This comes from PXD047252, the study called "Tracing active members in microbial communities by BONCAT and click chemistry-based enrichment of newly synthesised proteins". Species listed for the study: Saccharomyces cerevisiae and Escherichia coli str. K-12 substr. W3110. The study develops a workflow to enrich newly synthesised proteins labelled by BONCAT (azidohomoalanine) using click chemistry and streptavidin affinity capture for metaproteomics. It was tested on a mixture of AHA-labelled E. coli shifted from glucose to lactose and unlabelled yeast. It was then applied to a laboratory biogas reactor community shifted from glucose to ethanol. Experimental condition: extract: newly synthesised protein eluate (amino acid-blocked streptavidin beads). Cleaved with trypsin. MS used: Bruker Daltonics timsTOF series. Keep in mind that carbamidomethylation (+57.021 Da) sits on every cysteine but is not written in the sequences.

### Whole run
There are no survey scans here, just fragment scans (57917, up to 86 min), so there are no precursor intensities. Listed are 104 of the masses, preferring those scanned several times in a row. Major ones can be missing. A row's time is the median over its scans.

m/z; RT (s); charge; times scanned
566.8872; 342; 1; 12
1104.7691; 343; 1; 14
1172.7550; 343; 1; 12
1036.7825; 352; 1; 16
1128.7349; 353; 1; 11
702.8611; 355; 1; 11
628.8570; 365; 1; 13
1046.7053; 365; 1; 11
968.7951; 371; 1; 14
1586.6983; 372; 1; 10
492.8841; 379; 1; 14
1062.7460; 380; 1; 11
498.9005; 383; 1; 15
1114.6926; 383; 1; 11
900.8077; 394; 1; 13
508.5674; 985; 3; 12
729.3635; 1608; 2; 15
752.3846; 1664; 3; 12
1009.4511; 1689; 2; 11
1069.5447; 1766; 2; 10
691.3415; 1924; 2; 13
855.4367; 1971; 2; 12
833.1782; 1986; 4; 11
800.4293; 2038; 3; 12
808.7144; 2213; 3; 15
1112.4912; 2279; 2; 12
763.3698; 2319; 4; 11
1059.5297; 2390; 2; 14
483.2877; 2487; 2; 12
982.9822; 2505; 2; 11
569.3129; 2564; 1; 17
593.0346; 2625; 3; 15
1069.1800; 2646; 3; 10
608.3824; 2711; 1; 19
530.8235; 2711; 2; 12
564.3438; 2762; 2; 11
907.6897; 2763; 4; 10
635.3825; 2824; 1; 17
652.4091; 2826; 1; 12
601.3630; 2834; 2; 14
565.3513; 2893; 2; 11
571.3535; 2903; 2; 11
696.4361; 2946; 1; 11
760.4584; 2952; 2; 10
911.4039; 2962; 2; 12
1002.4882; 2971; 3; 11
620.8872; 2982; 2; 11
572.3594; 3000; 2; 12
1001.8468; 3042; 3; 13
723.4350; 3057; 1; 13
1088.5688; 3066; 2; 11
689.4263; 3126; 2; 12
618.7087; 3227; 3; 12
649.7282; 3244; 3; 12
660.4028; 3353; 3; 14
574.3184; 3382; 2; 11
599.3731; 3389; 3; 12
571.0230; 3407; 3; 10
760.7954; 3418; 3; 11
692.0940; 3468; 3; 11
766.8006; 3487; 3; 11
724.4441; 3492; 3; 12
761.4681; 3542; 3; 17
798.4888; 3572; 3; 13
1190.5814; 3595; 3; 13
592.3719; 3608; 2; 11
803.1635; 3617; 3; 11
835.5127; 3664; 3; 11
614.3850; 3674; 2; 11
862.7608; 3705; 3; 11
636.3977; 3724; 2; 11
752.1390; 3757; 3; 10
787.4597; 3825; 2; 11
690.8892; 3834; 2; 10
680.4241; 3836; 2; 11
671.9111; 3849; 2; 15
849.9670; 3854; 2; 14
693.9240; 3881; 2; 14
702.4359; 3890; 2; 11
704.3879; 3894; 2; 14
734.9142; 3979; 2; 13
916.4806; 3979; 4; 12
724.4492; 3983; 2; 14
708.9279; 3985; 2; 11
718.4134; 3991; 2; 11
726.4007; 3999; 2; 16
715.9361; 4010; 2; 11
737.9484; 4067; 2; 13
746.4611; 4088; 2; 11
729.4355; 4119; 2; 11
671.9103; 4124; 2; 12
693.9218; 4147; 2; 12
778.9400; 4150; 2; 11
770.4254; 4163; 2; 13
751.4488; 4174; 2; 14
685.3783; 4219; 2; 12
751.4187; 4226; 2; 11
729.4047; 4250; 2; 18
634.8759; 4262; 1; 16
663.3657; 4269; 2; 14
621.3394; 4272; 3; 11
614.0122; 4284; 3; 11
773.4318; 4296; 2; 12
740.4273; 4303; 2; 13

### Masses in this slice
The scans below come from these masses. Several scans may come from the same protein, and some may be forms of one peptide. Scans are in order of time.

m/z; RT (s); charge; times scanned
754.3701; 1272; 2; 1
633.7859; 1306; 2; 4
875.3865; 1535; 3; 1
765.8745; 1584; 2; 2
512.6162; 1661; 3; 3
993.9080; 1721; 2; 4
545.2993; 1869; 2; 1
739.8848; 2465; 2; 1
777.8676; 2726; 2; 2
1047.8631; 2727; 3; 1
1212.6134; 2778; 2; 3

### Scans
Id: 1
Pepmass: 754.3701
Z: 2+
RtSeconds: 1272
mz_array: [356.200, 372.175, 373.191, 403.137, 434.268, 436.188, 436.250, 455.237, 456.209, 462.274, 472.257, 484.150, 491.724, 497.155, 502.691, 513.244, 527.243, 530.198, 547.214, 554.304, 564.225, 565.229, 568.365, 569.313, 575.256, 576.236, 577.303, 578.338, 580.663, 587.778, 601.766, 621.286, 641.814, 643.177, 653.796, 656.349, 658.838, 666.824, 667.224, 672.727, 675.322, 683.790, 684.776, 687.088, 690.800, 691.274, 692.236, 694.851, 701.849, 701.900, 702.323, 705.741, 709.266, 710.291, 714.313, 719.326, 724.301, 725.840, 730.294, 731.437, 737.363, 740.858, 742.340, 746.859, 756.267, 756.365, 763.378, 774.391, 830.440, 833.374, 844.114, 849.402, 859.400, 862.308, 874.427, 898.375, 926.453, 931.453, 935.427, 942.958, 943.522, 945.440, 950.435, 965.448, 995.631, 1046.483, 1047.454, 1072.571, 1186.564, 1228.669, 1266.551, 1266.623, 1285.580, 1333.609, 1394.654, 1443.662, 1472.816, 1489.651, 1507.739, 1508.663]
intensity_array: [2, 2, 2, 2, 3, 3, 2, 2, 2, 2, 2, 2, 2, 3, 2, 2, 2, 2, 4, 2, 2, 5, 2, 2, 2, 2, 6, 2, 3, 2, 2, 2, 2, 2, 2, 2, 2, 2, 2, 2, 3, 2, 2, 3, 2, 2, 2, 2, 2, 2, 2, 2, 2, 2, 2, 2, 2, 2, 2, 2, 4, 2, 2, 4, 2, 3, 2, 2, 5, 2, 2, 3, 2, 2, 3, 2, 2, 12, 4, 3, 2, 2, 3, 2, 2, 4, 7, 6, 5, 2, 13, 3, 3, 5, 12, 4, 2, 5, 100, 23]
What each peak is: 436.188 y3 | 565.229 y4 | 874.427 y7 | 931.453 y8 | 1046.483 y9 | 1266.551 y11 | 1394.654 y12 | 462.274 b4 | 577.303 b5 | 943.522 b9 | 472.257 b9++ | 1072.571 b10 | 547.214 y4-H2O | 1507.739 p
Likeliest peptide: IKGYDGPIVECEK
Assignment confidence: firm

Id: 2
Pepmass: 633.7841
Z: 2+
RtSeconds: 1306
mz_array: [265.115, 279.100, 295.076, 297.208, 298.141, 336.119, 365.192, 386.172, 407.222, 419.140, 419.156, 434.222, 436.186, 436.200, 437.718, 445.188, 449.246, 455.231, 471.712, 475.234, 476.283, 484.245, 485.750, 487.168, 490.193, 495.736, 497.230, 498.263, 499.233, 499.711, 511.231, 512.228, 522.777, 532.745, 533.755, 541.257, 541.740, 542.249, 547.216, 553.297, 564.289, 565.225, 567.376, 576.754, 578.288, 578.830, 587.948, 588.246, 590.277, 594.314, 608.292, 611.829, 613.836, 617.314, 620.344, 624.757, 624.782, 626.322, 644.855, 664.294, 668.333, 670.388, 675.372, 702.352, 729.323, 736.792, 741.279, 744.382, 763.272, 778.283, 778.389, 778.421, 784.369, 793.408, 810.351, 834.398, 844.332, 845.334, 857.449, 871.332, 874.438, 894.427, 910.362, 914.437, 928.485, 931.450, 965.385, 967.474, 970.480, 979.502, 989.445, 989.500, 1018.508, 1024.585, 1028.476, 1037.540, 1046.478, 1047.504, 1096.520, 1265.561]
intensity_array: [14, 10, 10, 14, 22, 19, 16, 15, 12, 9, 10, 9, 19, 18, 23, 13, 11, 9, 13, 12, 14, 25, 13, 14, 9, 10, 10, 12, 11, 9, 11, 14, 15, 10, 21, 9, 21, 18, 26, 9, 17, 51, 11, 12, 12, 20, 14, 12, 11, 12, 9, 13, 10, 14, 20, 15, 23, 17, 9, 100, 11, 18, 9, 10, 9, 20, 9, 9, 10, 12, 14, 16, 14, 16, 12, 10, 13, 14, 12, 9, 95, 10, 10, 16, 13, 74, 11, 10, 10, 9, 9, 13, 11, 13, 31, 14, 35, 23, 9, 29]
Compared with scan 1, the neutral mass is about 241.17 Da lighter. Recurring here: scan 1's y3, y4, y7, y8 and y9. Shifted by that mass: that scan's b9 to 702.352 (b7 here).
What each peak is: 436.186 y3 | 565.225 y4 | 664.294 y5 | 874.438 y7 | 437.718 y7++ | 931.450 y8 | 1046.478 y9 | 336.119 b3 | 490.193 b5 | 702.352 b7 | 419.156 y3-NH3 | 547.216 y4-H2O | 914.437 y8-NH3 | 1028.476 y9-H2O | 624.782 p-H2O++
Likeliest peptide: GYDGPIVECEK
Assignment confidence: firm

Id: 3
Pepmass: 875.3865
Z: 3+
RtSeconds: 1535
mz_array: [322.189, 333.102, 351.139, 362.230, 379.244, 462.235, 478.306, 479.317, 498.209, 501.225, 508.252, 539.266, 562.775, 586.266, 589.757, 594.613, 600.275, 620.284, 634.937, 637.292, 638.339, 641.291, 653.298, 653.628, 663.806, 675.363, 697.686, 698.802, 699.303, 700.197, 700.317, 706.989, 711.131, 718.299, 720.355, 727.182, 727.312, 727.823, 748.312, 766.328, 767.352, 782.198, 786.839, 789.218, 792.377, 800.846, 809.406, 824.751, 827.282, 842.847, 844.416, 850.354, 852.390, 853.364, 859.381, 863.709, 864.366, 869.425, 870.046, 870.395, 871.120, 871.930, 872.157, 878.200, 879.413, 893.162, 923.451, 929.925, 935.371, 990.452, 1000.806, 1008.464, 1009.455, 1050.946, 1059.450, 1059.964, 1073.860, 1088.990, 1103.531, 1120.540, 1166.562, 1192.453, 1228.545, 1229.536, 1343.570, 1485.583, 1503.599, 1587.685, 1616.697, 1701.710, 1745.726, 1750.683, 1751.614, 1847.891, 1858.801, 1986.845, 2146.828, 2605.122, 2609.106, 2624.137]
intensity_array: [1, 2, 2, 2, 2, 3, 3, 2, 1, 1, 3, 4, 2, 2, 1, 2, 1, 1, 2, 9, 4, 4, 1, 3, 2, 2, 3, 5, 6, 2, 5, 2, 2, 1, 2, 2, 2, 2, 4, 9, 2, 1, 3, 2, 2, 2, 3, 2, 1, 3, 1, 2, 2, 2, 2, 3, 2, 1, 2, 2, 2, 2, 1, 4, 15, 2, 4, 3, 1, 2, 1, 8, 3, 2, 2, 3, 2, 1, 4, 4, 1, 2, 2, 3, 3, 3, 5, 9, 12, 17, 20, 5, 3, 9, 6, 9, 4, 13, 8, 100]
What each peak is: 322.189 y2 | 508.252 y4 | 637.292 y5 | 766.328 y6 | 879.413 y7 | 1008.464 y8 | 586.266 y9++ | 1228.545 y10 | 1343.570 y11 | 1503.599 y12 | 1701.710 y14 | 1986.845 y17 | 2146.828 y18 | 379.244 b3 | 478.306 b4 | 638.339 b5 | 809.406 b7 | 923.451 b8 | 462.235 b8++ | 641.291 b11++ | 698.802 b12++ | 727.312 b13++ | 1616.697 b14 | 1745.726 b15 | 1858.801 b16 | 929.925 b16++ | 748.312 y6-H2O | 990.452 y8-H2O | 1485.583 y12-H2O | 842.847 y14-NH3++ | 792.377 b7-NH3 | 1103.531 b10-H2O | 864.366 b15-H2O++ | 2624.137 p | 699.303 b12++ isotope
Likeliest peptide: KLHVCGNNPTCDGYEIEEGEFR
Assignment confidence: firm

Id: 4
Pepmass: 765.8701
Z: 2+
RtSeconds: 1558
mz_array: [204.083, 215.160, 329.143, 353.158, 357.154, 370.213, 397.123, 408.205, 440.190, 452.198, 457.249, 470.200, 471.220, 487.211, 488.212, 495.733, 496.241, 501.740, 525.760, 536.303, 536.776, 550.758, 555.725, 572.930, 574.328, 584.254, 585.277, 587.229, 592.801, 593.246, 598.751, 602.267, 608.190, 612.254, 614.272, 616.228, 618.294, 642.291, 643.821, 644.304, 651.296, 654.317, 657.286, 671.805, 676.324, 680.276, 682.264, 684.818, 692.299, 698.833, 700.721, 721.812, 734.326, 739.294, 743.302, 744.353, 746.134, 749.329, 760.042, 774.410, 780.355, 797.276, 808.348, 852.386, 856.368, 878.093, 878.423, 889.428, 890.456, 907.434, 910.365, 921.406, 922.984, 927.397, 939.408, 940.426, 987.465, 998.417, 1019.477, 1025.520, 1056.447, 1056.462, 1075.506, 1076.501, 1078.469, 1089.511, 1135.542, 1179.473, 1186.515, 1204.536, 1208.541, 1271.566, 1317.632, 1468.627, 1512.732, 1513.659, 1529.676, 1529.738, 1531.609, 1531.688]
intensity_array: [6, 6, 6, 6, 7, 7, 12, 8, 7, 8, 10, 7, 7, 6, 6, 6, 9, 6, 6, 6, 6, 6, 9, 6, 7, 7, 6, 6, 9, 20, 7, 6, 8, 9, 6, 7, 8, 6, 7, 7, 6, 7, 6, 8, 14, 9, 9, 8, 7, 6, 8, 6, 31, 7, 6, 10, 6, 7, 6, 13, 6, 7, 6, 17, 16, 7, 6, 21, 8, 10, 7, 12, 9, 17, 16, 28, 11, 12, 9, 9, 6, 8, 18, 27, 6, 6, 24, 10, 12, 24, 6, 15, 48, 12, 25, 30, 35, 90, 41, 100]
What each peak is: 574.328 y5 | 774.410 y7 | 889.428 y8 | 1075.506 y10 | 1204.536 y11 | 1317.632 y12 | 1186.515 y11-H2O | 496.241 b5-NH3 | 939.408 b9-H2O
Likeliest peptide: NVLEGEDAETNALR
Assignment confidence: good

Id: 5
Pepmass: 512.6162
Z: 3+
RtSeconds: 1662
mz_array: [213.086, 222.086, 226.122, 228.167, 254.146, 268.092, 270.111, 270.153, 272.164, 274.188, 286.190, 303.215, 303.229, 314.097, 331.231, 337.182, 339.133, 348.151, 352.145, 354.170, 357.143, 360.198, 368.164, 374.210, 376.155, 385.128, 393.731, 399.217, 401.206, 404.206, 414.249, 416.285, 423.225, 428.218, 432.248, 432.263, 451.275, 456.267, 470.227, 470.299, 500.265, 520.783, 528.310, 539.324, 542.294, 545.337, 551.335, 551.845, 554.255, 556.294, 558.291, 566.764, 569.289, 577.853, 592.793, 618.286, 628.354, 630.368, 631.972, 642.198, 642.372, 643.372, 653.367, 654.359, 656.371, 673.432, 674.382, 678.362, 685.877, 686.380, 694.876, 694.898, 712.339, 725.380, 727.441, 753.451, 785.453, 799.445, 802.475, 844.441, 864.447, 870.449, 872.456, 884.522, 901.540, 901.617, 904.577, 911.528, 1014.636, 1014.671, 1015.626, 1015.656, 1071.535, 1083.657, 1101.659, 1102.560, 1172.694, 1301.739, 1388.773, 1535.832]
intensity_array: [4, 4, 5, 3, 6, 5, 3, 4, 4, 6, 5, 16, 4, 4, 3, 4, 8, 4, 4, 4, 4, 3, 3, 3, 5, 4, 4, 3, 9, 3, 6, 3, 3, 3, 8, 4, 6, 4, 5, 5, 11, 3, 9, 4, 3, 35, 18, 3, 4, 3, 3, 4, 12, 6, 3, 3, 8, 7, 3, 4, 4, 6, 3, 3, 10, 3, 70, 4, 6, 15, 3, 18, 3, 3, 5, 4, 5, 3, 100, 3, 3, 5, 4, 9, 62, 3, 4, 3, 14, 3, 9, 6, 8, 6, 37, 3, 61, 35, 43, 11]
What each peak is: 303.215 y2 | 432.263 y3 | 545.337 y4 | 674.382 y5 | 802.475 y6 | 901.540 y7 | 451.275 y7++ | 1014.636 y8 | 1101.659 y9 | 551.335 y9++ | 1172.694 y10 | 1301.739 y11 | 1388.773 y12 | 694.898 y12++ | 286.190 y2-NH3 | 414.249 y3-H2O | 528.310 y4-NH3 | 656.371 y5-H2O | 785.453 y6-NH3 | 884.522 y7-NH3 | 1083.657 y9-H2O | 577.853 y10-H2O++ | 642.372 y11-H2O++ | 685.877 y12-H2O++ | 686.380 y12-NH3++ | 844.441 b8-H2O | 423.225 b8-NH3++ | 1535.832 p | 401.206 int EASL | 470.299 int LVKE
Likeliest peptide: FSEASLVKELEKR
Assignment confidence: firm

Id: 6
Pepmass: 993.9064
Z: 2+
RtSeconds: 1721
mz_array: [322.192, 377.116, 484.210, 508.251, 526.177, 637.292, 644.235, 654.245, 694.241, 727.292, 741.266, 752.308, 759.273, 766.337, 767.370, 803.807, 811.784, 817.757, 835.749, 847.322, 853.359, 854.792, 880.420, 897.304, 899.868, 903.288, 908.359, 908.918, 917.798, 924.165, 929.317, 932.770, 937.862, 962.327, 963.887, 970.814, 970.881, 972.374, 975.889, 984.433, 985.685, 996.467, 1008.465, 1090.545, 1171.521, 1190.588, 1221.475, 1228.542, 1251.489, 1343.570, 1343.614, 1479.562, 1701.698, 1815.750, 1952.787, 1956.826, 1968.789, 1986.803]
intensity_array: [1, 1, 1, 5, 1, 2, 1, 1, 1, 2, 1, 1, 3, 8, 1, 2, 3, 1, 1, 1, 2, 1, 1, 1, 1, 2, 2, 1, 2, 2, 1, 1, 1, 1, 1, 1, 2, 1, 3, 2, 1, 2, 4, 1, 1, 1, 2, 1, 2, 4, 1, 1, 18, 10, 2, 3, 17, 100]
Against scan 3, the neutral mass is about 637.34 Da lighter. Shared peaks include scan 3's y2, y4, y5, y6, y8, y10, y11 and y14. Moved by the same mass: scan 3's b16 to 1221.475 (b11 here).
What each peak is: 322.192 y2 | 508.251 y4 | 637.292 y5 | 766.337 y6 | 1008.465 y8 | 1171.521 y9 | 1228.542 y10 | 1343.570 y11 | 752.308 y12++ | 1701.698 y14 | 1815.750 y15 | 484.210 b5 | 644.235 b6 | 759.273 b7 | 1221.475 b11 | 1479.562 b13 | 899.868 y15-NH3++ | 741.266 b7-H2O | 962.327 b9-NH3 | 1986.803 p
Likeliest peptide: GNNPTCDGYEIEEGEFR
Assignment confidence: firm

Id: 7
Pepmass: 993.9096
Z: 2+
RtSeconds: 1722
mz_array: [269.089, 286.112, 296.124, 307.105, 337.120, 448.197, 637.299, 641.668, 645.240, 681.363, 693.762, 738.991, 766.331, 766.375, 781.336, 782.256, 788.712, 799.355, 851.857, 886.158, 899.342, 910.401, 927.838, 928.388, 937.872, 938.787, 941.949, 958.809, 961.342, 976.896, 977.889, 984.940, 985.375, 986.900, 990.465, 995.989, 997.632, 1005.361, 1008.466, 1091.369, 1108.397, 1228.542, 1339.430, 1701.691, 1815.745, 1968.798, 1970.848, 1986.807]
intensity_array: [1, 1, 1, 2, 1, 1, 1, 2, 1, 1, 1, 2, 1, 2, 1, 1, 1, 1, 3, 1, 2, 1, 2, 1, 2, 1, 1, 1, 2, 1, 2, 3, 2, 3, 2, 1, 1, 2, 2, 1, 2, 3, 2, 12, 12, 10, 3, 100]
Same precursor as scan 6 and at about the same time. Shared peaks include scan 6's y5, y6, y8, y10, y14 and y15.
What each peak is: 637.299 y5 | 766.331 y6 | 1008.466 y8 | 1228.542 y10 | 1701.691 y14 | 1815.745 y15 | 286.112 b3 | 1108.397 b10 | 990.465 y8-H2O | 269.089 b3-NH3 | 961.342 b9-H2O | 1091.369 b10-NH3 | 1986.807 p
Likeliest peptide: GNNPTCDGYEIEEGEFR
Assignment confidence: good

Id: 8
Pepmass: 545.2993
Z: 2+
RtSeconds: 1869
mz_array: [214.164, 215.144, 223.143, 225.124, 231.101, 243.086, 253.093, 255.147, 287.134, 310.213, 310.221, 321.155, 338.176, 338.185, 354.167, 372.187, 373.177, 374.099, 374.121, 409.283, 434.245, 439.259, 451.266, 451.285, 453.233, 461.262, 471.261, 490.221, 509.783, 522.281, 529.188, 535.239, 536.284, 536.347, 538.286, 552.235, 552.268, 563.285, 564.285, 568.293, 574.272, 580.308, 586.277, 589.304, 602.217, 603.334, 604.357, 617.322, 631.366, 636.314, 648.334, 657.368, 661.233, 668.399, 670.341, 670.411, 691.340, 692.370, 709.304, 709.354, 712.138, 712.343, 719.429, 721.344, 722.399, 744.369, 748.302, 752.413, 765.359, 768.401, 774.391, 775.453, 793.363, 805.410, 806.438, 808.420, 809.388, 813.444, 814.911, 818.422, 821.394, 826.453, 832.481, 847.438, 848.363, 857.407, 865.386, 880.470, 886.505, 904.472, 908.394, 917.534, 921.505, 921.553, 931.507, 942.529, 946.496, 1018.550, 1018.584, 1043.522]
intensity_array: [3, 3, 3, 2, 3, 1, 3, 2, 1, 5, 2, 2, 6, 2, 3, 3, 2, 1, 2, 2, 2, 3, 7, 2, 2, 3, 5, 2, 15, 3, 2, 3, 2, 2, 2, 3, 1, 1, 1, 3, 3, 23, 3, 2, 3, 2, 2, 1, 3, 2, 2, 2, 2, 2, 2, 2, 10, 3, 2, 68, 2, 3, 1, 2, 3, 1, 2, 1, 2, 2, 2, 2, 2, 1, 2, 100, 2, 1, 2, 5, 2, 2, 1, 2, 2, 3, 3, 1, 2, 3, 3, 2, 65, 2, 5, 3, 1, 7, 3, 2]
What each peak is: 338.185 y2 | 451.266 y3 | 580.308 y4 | 709.354 y5 | 808.420 y6 | 921.505 y7 | 461.262 y7++ | 1018.550 y8 | 509.783 y8++ | 752.413 b7 | 321.155 y2-NH3 | 434.245 y3-NH3 | 563.285 y4-NH3 | 691.340 y5-H2O | 904.472 y7-NH3 | 310.213 int PLV | 535.239 int EELY
Likeliest peptide: APLVEELYR
Assignment confidence: firm

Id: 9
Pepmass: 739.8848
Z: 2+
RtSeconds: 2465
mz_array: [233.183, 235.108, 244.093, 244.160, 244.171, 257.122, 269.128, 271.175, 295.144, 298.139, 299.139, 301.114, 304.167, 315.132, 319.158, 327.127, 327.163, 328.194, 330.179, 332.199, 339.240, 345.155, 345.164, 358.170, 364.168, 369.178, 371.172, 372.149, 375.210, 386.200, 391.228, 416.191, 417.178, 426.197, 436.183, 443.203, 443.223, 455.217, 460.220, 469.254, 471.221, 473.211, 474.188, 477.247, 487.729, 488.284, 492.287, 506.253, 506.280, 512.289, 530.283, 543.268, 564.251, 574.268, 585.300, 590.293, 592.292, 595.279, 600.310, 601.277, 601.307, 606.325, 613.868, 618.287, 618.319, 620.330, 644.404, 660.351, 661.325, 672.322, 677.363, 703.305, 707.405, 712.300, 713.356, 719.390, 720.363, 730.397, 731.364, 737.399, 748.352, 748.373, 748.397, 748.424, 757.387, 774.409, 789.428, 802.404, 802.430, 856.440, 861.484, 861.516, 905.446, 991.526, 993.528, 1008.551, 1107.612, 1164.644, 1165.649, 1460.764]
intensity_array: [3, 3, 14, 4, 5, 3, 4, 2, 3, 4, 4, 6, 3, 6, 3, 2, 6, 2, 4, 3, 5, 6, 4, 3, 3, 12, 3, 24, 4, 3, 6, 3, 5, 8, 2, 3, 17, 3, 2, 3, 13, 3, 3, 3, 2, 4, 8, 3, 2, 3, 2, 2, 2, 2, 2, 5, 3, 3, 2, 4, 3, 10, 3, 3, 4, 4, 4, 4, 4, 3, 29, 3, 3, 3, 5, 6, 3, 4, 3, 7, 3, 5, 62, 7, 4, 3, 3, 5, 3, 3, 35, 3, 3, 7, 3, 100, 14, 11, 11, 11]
What each peak is: 391.228 y3 | 492.287 y4 | 606.325 y5 | 677.363 y6 | 748.397 y7 | 861.484 y8 | 1008.551 y9 | 1107.612 y10 | 1164.644 y11 | 244.093 b3 | 315.132 b4 | 372.149 b5 | 471.221 b6 | 618.287 b7 | 731.364 b8 | 802.404 b9 | 730.397 y7-H2O | 991.526 y9-NH3 | 713.356 b8-H2O | 443.223 a6 | 590.293 a7 | 774.409 a9 | 304.167 int GVF | 332.199 int FLA | 358.170 int AANT | 460.220 int NTFP | 1165.649 y11 isotope
Likeliest peptide: DGAAGVFLAANTFPK
Assignment confidence: firm

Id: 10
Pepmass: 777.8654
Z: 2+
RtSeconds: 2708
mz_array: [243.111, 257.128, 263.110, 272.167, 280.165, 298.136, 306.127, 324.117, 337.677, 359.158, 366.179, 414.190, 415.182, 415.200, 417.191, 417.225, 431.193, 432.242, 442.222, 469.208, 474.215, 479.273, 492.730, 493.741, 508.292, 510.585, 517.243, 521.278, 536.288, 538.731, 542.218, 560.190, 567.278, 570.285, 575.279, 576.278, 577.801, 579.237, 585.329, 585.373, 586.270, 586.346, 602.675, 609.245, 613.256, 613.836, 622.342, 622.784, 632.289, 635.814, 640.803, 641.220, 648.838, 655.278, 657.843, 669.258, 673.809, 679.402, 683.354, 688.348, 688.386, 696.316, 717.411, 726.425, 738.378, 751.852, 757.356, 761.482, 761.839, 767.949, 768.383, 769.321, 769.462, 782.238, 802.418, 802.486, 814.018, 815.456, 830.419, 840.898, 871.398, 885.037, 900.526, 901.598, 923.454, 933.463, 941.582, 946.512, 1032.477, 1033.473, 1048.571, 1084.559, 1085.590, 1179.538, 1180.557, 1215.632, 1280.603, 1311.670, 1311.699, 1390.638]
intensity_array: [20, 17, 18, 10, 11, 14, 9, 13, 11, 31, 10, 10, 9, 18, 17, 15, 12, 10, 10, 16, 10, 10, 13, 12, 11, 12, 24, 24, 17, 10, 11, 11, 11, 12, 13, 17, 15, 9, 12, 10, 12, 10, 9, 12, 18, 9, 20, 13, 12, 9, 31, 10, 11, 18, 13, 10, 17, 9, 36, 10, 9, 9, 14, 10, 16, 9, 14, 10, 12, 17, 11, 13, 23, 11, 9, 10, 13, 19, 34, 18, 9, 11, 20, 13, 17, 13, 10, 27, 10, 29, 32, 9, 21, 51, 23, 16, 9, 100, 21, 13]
What each peak is: 536.288 b5 | 683.354 b6 | 830.419 b7 | 1032.477 b9 | 1179.538 b10 | 1280.603 b11 | 640.803 b11++ | 359.158 y3-NH3 | 1390.638 b12-H2O | 696.316 b12-NH3++ | 508.292 a5
Likeliest peptide: AVLDHFFSDFTQQ
Assignment confidence: firm

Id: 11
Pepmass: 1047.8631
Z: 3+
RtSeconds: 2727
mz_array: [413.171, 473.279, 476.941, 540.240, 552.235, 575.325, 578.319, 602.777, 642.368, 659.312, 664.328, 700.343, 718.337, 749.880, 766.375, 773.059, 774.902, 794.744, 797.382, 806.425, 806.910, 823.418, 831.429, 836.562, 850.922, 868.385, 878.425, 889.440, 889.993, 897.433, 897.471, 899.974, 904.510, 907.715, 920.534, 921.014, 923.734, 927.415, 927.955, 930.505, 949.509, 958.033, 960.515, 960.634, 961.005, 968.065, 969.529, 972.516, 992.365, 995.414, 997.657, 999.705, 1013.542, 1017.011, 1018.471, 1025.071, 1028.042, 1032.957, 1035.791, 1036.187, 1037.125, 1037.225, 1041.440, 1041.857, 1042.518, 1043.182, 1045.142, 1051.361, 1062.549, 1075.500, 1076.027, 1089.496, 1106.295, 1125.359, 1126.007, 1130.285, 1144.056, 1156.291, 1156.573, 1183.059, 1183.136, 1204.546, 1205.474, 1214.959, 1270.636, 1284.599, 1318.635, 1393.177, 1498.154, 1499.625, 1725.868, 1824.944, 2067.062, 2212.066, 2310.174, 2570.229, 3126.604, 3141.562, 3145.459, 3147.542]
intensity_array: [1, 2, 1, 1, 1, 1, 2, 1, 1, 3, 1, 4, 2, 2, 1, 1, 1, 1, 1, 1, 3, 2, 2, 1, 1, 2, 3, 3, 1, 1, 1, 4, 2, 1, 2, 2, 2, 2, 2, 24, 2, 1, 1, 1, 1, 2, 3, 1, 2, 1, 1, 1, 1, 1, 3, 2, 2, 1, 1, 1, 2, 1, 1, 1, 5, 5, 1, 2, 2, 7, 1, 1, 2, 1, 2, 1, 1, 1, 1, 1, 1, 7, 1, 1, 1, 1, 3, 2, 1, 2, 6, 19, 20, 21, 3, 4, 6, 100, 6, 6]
Relative to scan 4, this peptide measures about 1610.84 Da heavier. The peaks in common include that scan's y8, y10 and y11.
What each peak is: 473.279 y4 | 889.440 y8 | 1018.471 y9 | 1075.500 y10 | 1204.546 y11 | 602.777 y11++ | 659.312 y12++ | 2212.066 y20 | 831.429 b7 | 930.505 b8 | 1270.636 b11 | 700.343 b12++ | 749.880 b13++ | 806.425 b14++ | 1725.868 b15 | 1824.944 b16 | 969.529 b17++ | 2067.062 b18 | 1062.549 b19++ | 927.955 y17-NH3++ | 960.515 b17-H2O++ | 961.005 b17-NH3++ | 1041.857 p-H2O+++ | 3141.562 p
Likeliest peptide: CKTTINLVPENEVLNVLEGEDAETNALR
Assignment confidence: good

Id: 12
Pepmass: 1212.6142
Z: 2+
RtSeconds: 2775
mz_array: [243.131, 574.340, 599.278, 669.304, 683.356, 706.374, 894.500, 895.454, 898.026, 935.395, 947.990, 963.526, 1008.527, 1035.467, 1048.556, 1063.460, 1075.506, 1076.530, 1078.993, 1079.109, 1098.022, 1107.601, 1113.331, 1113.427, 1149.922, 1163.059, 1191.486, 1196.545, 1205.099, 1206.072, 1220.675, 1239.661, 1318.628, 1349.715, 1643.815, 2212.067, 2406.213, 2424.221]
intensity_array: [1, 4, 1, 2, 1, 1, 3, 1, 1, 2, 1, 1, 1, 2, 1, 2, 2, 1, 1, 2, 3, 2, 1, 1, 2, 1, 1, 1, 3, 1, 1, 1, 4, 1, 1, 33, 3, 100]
Compared with scan 11, the neutral mass is about 717.35 Da lighter. Recurring here: scan 11's y10 and y20. Moved by the same mass: that scan's b15 to 1008.527 (b9 here), b16 to 1107.601 (b10 here), b18 to 1349.715 (b12 here).
What each peak is: 574.340 y5 | 1075.506 y10 | 1643.815 y15 | 2212.067 y20 | 894.500 b8 | 1008.527 b9 | 1107.601 b10 | 1220.675 b11 | 1349.715 b12 | 1098.022 y20-NH3++ | 2424.221 p
Likeliest peptide: LVPENEVLNVLEGEDAETNALR
Assignment confidence: good

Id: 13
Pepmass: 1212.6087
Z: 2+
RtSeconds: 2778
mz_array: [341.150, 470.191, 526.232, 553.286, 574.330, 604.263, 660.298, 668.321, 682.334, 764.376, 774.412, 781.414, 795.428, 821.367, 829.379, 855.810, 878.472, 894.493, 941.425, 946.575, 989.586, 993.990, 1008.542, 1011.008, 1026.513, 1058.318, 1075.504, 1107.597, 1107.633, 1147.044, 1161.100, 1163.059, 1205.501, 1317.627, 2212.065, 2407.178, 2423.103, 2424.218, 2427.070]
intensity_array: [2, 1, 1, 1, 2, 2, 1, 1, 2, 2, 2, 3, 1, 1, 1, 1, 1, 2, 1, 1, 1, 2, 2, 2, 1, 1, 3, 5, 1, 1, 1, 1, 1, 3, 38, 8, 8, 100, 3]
The same precursor as scan 12 and at about the same time. Recurring here: scan 12's b8, b9, b10, y5, y10 and y20.
What each peak is: 574.330 y5 | 774.412 y7 | 1075.504 y10 | 1317.627 y12 | 2212.065 y20 | 682.334 b6 | 781.414 b7 | 894.493 b8 | 1008.542 b9 | 1107.597 b10 | 764.376 b7-NH3 | 2424.218 p | 470.191 int PENE
Likeliest peptide: LVPENEVLNVLEGEDAETNALR
Assignment confidence: good

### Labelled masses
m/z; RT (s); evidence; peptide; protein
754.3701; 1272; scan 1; IKGYDGPIVECEK; topA
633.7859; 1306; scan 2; GYDGPIVECEK; topA
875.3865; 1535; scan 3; KLHVCGNNPTCDGYEIEEGEFR; topA
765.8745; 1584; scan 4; NVLEGEDAETNALR; topA
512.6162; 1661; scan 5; FSEASLVKELEKR; topA
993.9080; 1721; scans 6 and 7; GNNPTCDGYEIEEGEFR; topA
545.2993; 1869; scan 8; APLVEELYR; topA
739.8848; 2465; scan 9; DGAAGVFLAANTFPK; topA
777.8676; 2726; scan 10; AVLDHFFSDFTQQ; topA
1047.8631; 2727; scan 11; CKTTINLVPENEVLNVLEGEDAETNALR; topA
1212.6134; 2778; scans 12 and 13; LVPENEVLNVLEGEDAETNALR; topA

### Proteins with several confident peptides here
- Scans 1, 2, 3, 4, 5, 6, 7, 8, 9, 10, 11, 12 and 13: 11 peptides of DNA topoisomerase 1 (topA, P06612). These scans cover residues 477-489, 562-574, 630-657, 679-713, 774-788 and 794-802 of its 865 residues.